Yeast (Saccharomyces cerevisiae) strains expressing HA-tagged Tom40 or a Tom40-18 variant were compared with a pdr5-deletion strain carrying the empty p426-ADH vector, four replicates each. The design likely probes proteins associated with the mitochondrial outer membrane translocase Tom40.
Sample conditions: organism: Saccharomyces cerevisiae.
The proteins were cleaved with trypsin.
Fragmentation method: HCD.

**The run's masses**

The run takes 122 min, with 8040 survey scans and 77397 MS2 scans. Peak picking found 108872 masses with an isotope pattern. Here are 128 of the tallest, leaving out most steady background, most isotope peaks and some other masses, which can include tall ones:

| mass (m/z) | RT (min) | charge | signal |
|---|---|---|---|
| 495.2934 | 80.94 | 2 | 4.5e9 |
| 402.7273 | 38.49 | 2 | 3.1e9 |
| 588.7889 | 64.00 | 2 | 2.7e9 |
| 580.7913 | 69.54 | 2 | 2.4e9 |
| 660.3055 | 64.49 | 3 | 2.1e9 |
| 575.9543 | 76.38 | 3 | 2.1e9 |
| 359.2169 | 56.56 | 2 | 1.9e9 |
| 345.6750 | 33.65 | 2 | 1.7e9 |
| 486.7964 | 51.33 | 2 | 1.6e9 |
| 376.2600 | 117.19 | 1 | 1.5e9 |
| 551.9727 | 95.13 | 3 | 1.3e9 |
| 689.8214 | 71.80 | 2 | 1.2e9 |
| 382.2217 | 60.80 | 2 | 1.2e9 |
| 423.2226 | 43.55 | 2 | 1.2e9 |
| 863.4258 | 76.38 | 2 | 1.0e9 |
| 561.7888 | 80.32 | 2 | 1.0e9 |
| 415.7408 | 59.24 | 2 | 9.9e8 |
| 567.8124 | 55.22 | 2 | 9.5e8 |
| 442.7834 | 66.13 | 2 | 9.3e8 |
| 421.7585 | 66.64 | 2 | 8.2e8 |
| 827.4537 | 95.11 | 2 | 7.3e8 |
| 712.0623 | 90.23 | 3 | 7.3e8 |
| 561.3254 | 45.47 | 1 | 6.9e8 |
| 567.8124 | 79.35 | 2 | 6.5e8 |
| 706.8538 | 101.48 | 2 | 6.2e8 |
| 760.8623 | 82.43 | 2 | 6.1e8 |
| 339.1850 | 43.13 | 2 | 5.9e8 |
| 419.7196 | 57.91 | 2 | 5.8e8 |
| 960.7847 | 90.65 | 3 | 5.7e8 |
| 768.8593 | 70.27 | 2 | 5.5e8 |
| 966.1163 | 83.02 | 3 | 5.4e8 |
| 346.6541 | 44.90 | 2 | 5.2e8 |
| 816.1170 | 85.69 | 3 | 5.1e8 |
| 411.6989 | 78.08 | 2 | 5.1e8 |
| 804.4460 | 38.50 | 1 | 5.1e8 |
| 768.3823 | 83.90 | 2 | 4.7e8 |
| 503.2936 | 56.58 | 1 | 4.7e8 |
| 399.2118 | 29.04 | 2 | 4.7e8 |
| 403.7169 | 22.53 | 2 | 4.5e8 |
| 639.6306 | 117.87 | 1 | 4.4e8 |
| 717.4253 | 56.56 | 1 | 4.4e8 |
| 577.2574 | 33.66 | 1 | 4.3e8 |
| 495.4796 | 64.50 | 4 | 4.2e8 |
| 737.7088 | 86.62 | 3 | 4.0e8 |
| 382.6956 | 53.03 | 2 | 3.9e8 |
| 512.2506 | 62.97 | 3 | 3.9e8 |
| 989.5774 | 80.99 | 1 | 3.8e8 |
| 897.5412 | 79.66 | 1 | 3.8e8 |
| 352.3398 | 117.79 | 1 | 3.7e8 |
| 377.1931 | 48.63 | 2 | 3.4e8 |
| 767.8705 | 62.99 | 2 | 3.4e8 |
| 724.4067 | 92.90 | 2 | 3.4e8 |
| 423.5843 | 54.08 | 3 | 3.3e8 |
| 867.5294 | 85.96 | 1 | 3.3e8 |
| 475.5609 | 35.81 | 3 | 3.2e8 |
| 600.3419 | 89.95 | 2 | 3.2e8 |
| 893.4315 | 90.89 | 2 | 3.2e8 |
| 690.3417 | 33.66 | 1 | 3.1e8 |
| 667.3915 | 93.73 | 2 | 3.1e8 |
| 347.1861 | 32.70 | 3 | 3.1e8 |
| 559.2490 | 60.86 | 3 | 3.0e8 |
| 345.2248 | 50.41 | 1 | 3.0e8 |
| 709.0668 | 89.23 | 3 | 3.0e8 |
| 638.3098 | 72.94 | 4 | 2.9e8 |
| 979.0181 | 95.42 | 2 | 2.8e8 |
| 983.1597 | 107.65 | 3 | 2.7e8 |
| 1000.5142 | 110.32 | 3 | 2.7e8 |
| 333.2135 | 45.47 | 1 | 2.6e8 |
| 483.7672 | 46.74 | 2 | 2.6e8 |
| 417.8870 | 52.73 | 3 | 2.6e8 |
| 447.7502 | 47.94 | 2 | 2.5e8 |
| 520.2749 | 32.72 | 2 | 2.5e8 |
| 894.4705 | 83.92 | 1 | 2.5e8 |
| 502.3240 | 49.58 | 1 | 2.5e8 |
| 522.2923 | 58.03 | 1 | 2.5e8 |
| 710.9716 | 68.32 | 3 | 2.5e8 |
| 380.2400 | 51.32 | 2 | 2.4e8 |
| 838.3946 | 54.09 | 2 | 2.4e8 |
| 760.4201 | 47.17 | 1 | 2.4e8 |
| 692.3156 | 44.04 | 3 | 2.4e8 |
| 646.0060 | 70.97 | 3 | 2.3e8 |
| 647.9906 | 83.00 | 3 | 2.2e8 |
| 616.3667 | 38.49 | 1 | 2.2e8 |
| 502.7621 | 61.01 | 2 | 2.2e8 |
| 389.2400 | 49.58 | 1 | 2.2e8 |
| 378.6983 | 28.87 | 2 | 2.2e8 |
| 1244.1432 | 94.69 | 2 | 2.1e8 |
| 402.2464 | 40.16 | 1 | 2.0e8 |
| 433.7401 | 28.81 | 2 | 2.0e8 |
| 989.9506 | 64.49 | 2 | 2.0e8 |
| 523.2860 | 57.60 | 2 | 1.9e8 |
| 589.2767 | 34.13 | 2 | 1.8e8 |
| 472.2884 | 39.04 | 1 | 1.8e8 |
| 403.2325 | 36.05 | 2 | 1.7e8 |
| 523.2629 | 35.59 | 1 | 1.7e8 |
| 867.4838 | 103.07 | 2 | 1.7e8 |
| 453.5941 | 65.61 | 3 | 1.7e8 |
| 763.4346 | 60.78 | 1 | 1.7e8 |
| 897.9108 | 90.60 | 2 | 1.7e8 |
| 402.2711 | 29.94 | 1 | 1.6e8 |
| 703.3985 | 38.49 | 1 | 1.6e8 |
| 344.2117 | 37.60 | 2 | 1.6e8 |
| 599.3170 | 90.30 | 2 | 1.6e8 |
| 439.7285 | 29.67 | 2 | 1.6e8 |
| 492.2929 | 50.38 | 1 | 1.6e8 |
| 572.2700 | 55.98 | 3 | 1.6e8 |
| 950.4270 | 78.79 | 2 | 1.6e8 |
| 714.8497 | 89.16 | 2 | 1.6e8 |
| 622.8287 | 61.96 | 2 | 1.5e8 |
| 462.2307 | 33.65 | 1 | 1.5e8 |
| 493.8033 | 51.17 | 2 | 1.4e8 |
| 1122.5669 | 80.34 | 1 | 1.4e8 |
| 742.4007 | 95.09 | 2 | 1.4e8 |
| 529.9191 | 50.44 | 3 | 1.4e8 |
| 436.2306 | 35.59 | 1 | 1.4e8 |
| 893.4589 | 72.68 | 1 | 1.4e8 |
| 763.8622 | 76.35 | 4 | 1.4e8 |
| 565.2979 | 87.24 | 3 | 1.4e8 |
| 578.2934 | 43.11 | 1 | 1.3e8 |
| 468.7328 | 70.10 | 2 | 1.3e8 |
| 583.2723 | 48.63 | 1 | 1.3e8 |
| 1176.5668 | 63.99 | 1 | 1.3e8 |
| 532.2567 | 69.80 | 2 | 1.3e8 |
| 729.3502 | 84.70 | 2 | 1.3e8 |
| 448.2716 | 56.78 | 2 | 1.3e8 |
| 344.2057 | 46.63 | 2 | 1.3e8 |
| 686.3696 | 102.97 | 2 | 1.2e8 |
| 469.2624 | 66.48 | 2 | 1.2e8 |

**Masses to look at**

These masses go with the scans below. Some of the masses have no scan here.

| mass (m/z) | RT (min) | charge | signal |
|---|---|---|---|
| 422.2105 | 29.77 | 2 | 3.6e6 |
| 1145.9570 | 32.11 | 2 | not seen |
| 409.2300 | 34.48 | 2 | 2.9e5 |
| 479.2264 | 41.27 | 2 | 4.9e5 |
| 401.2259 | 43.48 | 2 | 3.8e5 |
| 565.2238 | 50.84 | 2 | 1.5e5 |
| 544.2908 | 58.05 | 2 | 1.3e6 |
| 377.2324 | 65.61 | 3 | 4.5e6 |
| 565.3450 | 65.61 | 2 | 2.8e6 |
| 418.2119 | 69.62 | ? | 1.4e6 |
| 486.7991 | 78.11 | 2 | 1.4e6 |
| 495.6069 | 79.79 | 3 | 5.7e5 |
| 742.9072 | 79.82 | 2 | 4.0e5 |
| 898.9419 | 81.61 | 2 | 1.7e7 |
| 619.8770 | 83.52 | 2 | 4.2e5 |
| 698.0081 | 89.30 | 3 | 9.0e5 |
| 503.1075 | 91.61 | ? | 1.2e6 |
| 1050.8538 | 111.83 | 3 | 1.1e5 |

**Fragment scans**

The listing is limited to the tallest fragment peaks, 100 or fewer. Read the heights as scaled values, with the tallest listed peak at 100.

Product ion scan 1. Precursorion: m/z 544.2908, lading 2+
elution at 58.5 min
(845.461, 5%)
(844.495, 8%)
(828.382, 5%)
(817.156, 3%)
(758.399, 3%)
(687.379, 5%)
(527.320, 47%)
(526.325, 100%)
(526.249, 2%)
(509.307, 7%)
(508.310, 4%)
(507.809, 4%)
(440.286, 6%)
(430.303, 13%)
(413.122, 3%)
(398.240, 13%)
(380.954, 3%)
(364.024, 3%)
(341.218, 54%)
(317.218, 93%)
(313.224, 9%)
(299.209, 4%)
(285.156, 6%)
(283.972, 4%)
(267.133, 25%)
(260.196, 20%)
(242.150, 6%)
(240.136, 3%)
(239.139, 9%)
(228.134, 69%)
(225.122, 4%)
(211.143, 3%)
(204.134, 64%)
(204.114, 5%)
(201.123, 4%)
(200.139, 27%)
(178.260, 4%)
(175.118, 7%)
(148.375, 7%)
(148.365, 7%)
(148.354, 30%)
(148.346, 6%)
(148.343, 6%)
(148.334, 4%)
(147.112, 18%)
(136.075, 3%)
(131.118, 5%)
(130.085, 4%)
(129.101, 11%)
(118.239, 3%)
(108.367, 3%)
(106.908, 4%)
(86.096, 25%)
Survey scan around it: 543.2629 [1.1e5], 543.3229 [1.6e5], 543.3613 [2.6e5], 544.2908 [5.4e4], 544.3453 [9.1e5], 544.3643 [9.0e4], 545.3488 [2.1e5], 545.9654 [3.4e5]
Fragment annotation:
- 86.096: immonium L/I
- 129.101: y(1)-H2O
- 130.085: y(1)-NH3
- 147.112: y(1)
- 200.139: b(2)
- 260.196: y(2)
- 285.156: AVN internal
- 299.209: b(3)
- 317.218: y(3)
- 828.382: b(8)
Best match: KAVNDENGLK
Match probability: 0.95

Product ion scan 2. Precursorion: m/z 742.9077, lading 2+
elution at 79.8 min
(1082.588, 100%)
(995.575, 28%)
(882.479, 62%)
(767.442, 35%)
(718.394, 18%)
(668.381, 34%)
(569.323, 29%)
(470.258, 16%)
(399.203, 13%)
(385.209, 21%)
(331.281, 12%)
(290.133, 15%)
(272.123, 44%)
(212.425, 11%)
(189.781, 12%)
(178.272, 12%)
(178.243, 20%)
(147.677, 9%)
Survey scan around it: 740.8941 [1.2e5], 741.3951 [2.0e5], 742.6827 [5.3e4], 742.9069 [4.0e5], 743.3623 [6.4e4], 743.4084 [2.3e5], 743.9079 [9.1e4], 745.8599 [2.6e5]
Fragment annotation:
- 272.123: b(3)-H2O
- 290.133: b(3)
- 385.209: b(4)-H2O
- 399.203: y(3)
- 569.323: y(5)
- 668.381: y(6)
- 767.442: y(7)
- 882.479: y(8)
- 995.575: y(9)
- 1082.588: y(10)
Best match: TSTISLDVVVAHSR
Match probability: 0.99

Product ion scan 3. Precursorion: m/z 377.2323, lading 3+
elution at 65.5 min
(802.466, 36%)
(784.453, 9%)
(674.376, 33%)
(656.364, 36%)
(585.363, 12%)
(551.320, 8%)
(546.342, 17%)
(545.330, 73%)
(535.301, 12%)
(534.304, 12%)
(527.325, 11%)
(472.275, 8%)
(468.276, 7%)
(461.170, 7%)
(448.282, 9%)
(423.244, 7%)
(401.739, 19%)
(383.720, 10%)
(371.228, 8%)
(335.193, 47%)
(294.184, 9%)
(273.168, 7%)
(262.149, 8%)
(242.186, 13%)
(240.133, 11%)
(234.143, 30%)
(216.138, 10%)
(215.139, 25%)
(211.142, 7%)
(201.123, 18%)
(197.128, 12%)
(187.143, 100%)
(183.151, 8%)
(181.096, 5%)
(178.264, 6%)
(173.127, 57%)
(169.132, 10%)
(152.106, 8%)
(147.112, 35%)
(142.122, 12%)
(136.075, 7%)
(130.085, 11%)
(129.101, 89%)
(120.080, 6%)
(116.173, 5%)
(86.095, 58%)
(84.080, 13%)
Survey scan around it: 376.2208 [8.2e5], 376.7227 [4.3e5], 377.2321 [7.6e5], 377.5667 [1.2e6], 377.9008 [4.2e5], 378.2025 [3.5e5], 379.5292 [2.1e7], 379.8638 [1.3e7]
Fragment annotation:
- 84.080: immonium K-NH3
- 86.095: immonium L/I
- 129.101: y(1)-H2O
- 130.085: y(1)-NH3
- 147.112: y(1)
- 183.151: PL-CO internal
- 187.143: a(2)
- 197.128: b(2)-H2O
- 211.142: PL internal
- 215.139: b(2)
- 216.138: y(2)-H2O
- 234.143: y(2)
- 242.186: LK internal
- 273.168: y(5)²⁺
- 335.193: y(3)
- 371.228: p-H2O³⁺
- 401.739: y(7)²⁺
- 448.282: y(4)
- 472.275: TLKE internal
- 527.325: y(5)-H2O
- 545.330: y(5)
- 585.363: b(5)
- 656.364: y(6)-H2O
- 674.376: y(6)
- 784.453: y(7)-H2O
- 802.466: y(7)
Best match: LTLKEPLTSK
Match probability: 0.99

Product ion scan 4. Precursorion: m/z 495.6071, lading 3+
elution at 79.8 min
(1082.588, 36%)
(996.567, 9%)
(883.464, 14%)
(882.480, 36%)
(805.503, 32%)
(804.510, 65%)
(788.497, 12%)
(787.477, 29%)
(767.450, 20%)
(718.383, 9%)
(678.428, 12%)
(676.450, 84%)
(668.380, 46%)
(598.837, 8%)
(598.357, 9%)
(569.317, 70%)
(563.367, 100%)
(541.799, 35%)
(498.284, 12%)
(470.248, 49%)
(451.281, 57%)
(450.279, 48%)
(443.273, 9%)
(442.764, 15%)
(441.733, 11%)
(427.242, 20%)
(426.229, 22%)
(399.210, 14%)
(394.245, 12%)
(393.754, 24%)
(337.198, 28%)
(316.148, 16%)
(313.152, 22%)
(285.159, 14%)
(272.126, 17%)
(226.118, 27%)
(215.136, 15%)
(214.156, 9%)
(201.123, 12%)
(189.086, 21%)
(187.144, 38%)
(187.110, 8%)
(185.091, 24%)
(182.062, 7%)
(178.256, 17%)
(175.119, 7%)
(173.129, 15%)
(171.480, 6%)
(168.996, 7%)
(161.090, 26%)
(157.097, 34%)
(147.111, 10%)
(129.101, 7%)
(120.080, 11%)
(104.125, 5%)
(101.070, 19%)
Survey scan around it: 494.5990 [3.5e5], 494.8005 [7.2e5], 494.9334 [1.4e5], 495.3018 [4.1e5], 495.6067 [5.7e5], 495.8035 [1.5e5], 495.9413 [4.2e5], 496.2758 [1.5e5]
Same neutral mass as scan 2, in a different charge state and at about the same time. Shared peaks include that scan's y(3), y(5), y(6), y(7), y(8) and y(10).
Fragment annotation:
- 161.090: a(2)
- 175.119: y(1)
- 189.086: b(2)
- 272.126: b(3)-H2O
- 285.159: y(5)²⁺
- 316.148: SLD internal
- 399.210: y(3)
- 470.248: y(4)
- 498.284: y(9)²⁺
- 541.799: y(10)²⁺
- 569.317: y(5)
- 668.380: y(6)
- 767.450: y(7)
- 882.480: y(8)
- 1082.588: y(10)
Best match: TSTISLDVVVAHSR
Match probability: 0.99

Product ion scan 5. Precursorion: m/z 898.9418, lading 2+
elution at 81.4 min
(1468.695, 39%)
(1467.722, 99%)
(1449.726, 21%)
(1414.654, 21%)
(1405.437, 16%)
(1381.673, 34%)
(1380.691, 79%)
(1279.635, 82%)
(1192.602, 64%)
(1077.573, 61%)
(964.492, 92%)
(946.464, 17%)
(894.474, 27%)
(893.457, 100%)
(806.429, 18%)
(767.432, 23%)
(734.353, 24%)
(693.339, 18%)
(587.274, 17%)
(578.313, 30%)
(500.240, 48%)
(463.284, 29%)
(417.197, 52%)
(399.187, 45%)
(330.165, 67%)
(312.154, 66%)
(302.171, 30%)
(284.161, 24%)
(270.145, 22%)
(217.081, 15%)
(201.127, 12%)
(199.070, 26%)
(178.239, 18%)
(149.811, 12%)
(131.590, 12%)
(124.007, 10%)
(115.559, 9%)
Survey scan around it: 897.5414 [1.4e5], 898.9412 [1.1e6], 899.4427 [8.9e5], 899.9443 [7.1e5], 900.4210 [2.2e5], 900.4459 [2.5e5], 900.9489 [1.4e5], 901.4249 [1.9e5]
Fragment annotation:
- 199.070: b(2)-H2O
- 217.081: b(2)
- 302.171: a(3)
- 312.154: b(3)-H2O
- 330.165: b(3)
- 399.187: b(4)-H2O
- 417.197: b(4)
- 463.284: y(4)
- 578.313: y(5)
- 693.339: y(6)
- 806.429: y(7)
- 893.457: y(8)
- 964.492: y(9)
- 1077.573: y(10)
- 1192.602: y(11)
- 1279.635: y(12)
- 1380.691: y(13)
- 1467.722: y(14)
Best match: [Acetyl]-SSLSTSDLASLDDTSKK
Match probability: 0.99

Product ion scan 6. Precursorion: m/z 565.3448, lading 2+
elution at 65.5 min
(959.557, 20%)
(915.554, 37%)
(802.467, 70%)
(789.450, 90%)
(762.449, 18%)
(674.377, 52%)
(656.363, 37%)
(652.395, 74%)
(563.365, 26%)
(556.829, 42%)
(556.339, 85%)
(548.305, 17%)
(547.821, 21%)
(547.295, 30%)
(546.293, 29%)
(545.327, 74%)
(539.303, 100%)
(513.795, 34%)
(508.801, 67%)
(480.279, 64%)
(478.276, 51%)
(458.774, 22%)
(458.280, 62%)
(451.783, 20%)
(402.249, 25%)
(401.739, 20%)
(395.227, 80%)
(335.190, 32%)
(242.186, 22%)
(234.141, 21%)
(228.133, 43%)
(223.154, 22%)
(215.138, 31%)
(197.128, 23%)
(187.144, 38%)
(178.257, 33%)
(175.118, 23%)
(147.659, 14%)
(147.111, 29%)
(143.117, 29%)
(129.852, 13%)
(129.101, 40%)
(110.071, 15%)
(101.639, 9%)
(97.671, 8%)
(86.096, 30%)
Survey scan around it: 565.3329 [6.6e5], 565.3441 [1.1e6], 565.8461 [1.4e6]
The same neutral mass as scan 3, at another charge and at about the same time. Shared peaks include that scan's b(2), y(1), y(2), y(3), y(5), y(6), y(7) and y(7)²⁺.
Fragment annotation:
- 86.096: immonium L/I
- 129.101: y(1)-H2O
- 147.111: y(1)
- 187.144: a(2)
- 197.128: b(2)-H2O
- 215.138: b(2)
- 234.141: y(2)
- 242.186: LK internal
- 335.190: y(3)
- 401.739: y(7)²⁺
- 458.280: y(8)²⁺
- 508.801: y(9)²⁺
- 545.327: y(5)
- 556.339: p-H2O²⁺
- 556.829: p-NH3²⁺
- 656.363: y(6)-H2O
- 674.377: y(6)
- 802.467: y(7)
- 915.554: y(8)
Best match: LTLKEPLTSK
Match probability: 0.99

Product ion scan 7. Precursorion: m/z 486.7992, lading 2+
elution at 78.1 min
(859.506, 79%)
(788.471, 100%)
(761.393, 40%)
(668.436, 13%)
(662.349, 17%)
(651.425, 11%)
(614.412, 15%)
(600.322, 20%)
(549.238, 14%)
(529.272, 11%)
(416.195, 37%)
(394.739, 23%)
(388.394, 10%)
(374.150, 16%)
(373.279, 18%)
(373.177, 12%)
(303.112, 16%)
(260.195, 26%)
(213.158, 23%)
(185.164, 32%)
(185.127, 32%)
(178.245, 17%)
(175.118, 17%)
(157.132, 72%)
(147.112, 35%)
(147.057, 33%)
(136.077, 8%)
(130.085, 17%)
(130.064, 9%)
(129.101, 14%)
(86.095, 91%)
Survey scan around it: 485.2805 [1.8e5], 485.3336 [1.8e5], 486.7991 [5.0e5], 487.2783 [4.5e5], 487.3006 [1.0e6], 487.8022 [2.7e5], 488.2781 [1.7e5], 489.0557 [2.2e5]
Fragment annotation:
- 86.095: immonium L/I
- 129.101: y(1)-H2O
- 130.085: y(1)-NH3
- 147.112: y(1)
- 157.132: a(2)
- 185.127: b(2)
- 260.195: y(2)
- 303.112: C[+71.0371]Q internal
- 373.279: y(3)
- 374.150: AC[+71.0371]Q internal
- 394.739: y(6)²⁺
- 416.195: C[+71.0371]QL internal
- 600.322: b(5)
- 614.412: y(5)
- 788.471: y(6)
- 859.506: y(7)
Best match: LAC[+71.0371]QLILK
Match probability: 0.90

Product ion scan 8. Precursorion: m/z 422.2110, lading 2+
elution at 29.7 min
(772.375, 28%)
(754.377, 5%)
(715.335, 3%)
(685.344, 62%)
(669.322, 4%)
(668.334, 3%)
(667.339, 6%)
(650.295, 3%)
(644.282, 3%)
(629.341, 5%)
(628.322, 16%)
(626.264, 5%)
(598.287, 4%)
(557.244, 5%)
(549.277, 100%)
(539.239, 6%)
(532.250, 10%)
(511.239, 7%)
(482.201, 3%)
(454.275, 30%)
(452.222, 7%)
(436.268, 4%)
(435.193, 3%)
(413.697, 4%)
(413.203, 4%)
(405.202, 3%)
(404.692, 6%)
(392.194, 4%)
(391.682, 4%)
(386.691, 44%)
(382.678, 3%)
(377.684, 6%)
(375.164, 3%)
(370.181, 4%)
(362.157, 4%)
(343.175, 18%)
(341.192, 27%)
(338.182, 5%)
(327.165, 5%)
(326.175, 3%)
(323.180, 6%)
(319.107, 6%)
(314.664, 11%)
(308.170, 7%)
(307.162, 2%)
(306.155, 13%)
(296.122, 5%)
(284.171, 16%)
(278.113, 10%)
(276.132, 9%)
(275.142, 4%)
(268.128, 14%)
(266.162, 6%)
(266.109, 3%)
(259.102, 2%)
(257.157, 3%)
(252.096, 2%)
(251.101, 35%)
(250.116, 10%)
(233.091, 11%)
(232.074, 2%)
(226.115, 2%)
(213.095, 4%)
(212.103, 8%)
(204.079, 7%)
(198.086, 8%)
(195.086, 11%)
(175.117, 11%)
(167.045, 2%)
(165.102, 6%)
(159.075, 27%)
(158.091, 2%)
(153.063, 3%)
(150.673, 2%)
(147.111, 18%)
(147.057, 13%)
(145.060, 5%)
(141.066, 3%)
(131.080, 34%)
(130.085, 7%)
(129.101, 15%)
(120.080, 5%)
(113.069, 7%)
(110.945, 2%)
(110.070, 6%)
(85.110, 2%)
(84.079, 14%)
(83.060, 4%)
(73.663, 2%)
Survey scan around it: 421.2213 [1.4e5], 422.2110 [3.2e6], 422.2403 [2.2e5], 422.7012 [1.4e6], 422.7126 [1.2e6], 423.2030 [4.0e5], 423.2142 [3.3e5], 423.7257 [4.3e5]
Fragment annotation:
- 84.079: immonium K-NH3
- 110.070: immonium H
- 129.101: y(1)-H2O
- 130.085: y(1)-NH3
- 131.080: a(2)
- 141.066: b(2)-H2O
- 145.060: SG internal
- 147.111: y(1)
- 159.075: b(2)
- 195.086: GH internal
- 198.086: b(3)-H2O
- 204.079: GC[+71.0371]-CO internal
- 232.074: GC[+71.0371] internal
- 266.162: y(2)-H2O
- 284.171: y(2)
- 306.155: y(5)-NH3²⁺
- 308.170: LGH internal
- 314.664: y(5)²⁺
- 319.107: SGC[+71.0371] internal
- 323.180: y(3)-H2O
- 341.192: y(3)
- 343.175: y(6)²⁺
- 377.684: y(7)-H2O²⁺
- 386.691: y(7)²⁺
- 413.203: p-H2O²⁺
- 413.697: p-NH3²⁺
- 436.268: y(4)-H2O
- 454.275: y(4)
- 628.322: y(5)
- 685.344: y(6)
- 772.375: y(7)
Best match: ASGC[+71.0371]LGHK
Match probability: 0.90

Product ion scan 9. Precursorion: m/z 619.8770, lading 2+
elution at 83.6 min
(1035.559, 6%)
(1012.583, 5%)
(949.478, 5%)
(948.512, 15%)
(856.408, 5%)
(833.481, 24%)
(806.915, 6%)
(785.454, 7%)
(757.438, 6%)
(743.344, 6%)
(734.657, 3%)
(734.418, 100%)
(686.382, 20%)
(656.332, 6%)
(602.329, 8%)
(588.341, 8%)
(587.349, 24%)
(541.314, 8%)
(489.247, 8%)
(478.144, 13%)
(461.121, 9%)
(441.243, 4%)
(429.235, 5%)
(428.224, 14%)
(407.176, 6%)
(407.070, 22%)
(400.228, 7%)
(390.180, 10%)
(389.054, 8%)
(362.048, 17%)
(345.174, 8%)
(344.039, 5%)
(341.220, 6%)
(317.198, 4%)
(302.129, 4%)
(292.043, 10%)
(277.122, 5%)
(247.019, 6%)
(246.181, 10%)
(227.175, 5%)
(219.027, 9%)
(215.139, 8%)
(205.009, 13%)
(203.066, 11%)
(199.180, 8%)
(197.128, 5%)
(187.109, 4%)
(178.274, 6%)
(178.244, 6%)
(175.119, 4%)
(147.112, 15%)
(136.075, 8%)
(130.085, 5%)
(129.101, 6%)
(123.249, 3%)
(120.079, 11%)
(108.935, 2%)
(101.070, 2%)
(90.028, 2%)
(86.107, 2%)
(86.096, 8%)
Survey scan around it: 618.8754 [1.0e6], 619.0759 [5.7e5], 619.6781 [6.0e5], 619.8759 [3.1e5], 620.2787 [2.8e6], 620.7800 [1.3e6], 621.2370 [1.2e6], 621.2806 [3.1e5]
Fragment annotation:
- 86.096: immonium L/I
- 101.070: immonium Q
- 129.101: y(1)-H2O
- 130.085: y(1)-NH3
- 147.112: y(1)
- 199.180: a(2)
- 227.175: b(2)
- 341.220: b(3)
- 686.382: y(6)
- 785.454: y(7)
- 833.481: b(8)-H2O
- 1012.583: y(9)
Best match: LLNIVPNSQLK
Match probability: 0.99

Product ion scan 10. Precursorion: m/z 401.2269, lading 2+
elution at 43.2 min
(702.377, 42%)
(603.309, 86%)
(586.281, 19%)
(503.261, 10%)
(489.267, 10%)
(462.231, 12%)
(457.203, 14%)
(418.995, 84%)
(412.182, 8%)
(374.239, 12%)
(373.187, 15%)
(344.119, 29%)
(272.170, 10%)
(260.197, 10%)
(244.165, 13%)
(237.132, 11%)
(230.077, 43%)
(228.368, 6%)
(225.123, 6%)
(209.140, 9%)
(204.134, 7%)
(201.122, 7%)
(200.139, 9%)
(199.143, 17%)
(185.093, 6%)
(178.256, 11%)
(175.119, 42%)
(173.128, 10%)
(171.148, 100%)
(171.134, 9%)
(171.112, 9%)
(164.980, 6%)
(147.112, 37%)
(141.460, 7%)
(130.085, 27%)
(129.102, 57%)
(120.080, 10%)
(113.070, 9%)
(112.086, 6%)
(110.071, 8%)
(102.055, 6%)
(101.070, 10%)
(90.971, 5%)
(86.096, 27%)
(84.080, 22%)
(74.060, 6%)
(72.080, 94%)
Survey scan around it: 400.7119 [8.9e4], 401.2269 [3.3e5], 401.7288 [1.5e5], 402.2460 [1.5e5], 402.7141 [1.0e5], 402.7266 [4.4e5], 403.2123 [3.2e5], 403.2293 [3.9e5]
Fragment annotation:
- 72.080: immonium V
- 84.080: immonium K-NH3
- 86.096: immonium L/I
- 129.102: y(1)-H2O
- 130.085: y(1)-NH3
- 147.112: y(1)
- 171.148: a(2)
- 199.143: b(2)
- 230.077: ND internal
- 260.197: y(2)
- 344.119: NDN internal
- 374.239: y(3)
- 457.203: NDNI internal
- 489.267: y(4)
- 586.281: y(5)-NH3
- 603.309: y(5)
- 702.377: y(6)
Best match: VVNDNIK
Match probability: 0.99

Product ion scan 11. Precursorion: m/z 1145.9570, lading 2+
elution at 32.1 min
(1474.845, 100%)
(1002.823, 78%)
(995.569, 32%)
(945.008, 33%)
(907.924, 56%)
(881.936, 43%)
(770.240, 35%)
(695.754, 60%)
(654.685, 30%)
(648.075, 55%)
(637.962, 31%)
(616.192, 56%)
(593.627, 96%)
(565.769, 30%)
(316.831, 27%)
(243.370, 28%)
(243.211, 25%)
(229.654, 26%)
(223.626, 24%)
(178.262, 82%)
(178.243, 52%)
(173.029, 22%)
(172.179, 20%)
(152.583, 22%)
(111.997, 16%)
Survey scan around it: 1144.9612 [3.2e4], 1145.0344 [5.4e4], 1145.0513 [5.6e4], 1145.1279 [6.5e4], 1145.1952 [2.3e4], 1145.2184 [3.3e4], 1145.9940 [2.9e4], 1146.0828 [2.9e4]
Fragment annotation: no assignments
Best match: no peptide assigned

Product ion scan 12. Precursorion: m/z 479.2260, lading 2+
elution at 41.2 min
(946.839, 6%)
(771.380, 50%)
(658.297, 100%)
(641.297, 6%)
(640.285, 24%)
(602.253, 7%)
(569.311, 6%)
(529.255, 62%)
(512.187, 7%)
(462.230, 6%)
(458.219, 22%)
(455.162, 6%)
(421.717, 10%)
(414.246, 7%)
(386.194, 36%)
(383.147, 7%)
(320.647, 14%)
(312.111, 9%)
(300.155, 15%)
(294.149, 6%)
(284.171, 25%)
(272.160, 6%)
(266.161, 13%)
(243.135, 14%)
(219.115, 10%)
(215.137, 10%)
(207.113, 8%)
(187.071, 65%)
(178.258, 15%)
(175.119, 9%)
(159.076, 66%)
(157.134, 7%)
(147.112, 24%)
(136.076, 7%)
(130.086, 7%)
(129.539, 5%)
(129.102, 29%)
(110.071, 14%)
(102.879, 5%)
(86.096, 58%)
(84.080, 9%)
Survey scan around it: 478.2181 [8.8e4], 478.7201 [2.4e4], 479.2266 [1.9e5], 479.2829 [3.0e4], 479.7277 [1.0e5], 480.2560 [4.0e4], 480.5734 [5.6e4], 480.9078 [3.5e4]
Fragment annotation:
- 84.080: immonium K-NH3
- 86.096: immonium L/I
- 110.071: immonium H
- 129.102: y(1)-H2O
- 130.086: y(1)-NH3
- 147.112: y(1)
- 159.076: a(2)
- 187.071: b(2)
- 215.137: LE-CO internal
- 243.135: LE internal
- 266.161: y(2)-H2O
- 272.160: a(3)
- 284.171: y(2)
- 300.155: b(3)
- 312.111: C[+71.0371]H internal
- 320.647: y(5)-H2O²⁺
- 383.147: AC[+71.0371]H internal
- 386.194: y(6)²⁺
- 421.717: y(7)²⁺
- 458.219: y(3)
- 529.255: y(4)
- 640.285: y(5)-H2O
- 658.297: y(5)
- 771.380: y(6)
Best match: DALEAC[+71.0371]HK
Match probability: 0.90

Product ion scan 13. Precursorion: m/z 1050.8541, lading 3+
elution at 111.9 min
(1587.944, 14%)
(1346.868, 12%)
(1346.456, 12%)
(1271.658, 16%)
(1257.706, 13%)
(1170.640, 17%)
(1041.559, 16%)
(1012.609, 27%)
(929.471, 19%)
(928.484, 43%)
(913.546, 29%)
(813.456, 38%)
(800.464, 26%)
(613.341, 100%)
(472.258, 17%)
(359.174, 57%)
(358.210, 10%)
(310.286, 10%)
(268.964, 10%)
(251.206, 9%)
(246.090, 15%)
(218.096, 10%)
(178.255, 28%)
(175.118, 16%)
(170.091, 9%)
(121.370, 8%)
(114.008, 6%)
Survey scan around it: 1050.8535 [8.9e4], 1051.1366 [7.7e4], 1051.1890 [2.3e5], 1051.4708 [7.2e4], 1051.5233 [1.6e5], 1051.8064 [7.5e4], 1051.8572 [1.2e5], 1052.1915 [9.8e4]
Fragment annotation:
- 175.118: y(1)
- 218.096: a(2)
- 246.090: b(2)
- 358.210: IFP internal
- 359.174: b(3)
- 472.258: b(4)
- 613.341: y(5)
- 813.456: y(7)
- 928.484: y(8)
- 1041.559: y(9)
- 1271.658: y(11)
Best match: NMLIFPLFISDNPDDFTEIDSLPNINR
Match probability: 0.90

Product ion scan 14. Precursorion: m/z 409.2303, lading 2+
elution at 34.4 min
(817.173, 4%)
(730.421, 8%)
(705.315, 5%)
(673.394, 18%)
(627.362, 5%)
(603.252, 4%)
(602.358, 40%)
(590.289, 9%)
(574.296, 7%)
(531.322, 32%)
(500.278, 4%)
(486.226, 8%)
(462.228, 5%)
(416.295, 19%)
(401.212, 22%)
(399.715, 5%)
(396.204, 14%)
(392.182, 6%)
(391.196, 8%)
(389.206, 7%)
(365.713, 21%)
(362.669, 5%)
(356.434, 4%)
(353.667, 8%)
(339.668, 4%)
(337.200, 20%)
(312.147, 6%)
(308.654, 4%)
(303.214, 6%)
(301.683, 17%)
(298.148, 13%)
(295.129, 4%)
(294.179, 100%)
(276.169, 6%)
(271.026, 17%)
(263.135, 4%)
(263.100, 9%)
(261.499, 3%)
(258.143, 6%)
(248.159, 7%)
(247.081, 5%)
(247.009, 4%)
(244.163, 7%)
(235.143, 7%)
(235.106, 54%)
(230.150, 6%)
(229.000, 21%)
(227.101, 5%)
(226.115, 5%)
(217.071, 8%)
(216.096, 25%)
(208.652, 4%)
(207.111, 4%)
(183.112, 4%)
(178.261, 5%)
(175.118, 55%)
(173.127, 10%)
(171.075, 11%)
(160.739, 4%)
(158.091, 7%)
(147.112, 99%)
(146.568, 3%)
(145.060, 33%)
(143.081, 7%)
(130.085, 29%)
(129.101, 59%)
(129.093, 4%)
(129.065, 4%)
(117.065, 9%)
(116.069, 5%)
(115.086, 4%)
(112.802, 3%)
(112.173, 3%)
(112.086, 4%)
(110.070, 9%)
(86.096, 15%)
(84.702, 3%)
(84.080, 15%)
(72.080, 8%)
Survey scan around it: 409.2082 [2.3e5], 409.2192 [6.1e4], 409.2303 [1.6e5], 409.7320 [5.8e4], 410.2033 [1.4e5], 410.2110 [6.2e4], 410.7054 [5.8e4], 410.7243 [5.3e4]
Fragment annotation:
- 84.080: immonium K-NH3
- 86.096: immonium L/I
- 112.086: immonium R-NH3
- 117.065: a(2)
- 145.060: b(2)
- 158.091: y(1)-NH3
- 175.118: y(1)
- 216.096: b(3)
- 301.683: y(5)²⁺
- 303.214: y(2)
- 337.200: y(6)²⁺
- 365.713: y(7)²⁺
- 416.295: y(3)
- 531.322: y(4)
- 602.358: y(5)
- 673.394: y(6)
- 730.421: y(7)
Best match: SGAADIKR
Match probability: 0.99

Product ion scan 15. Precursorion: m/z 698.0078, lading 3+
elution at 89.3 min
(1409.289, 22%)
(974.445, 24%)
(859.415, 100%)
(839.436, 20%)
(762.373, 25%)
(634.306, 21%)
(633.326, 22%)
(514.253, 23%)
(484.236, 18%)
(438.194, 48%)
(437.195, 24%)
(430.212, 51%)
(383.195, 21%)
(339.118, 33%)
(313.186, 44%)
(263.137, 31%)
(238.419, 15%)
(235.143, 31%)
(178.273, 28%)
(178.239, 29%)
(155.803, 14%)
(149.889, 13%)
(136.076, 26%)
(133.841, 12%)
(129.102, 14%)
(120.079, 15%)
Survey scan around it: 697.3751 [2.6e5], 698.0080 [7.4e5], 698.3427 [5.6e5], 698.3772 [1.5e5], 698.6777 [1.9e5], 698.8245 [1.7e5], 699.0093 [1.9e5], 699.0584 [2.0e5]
Fragment annotation:
- 136.076: immonium Y
- 235.143: a(2)
- 263.137: b(2)
- 383.195: PGLD internal
- 430.212: y(7)²⁺
- 633.326: y(5)
- 762.373: y(6)
- 859.415: y(7)
- 974.445: y(8)
Best match: YVSPGLDTLTADPEESIER
Match probability: 0.90

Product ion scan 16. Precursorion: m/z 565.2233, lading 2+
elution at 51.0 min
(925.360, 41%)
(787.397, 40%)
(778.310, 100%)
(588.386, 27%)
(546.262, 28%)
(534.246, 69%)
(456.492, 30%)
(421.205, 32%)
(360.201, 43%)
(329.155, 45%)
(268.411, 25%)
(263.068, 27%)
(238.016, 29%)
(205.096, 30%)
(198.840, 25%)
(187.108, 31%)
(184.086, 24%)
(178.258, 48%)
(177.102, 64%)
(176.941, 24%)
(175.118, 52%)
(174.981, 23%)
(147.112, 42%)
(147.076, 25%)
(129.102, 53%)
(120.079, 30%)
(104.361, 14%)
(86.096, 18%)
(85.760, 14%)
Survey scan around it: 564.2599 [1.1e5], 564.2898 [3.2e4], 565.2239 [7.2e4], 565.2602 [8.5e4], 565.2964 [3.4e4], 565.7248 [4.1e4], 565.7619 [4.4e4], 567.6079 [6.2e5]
Fragment annotation:
- 120.079: immonium F
- 175.118: y(1)
- 177.102: a(2)
- 205.096: b(2)
- 263.068: M[+15.9949]D internal
- 360.201: y(3)
- 534.246: y(4)
- 778.310: y(6)
- 925.360: y(7)
Best match: GFM[+15.9949]DEC[+71.0371]GQR
Match probability: 0.90

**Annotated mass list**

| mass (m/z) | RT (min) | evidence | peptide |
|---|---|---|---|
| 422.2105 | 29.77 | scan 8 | ASGC[+71.0371]LGHK |
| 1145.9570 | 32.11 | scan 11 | unlabelled |
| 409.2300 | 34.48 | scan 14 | SGAADIKR |
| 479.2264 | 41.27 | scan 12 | DALEAC[+71.0371]HK |
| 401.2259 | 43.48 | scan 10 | VVNDNIK |
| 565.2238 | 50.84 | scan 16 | GFM[+15.9949]DEC[+71.0371]GQR |
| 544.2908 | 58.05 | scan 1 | KAVNDENGLK |
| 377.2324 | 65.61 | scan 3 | LTLKEPLTSK |
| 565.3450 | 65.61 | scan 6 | LTLKEPLTSK |
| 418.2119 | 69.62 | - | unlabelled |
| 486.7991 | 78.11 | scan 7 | LAC[+71.0371]QLILK |
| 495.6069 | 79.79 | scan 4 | TSTISLDVVVAHSR |
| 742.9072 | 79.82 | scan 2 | TSTISLDVVVAHSR |
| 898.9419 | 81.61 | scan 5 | [Acetyl]-SSLSTSDLASLDDTSKK |
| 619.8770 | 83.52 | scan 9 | LLNIVPNSQLK |
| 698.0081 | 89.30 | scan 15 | YVSPGLDTLTADPEESIER |
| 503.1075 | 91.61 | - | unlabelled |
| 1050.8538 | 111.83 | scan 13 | NMLIFPLFISDNPDDFTEIDSLPNINR |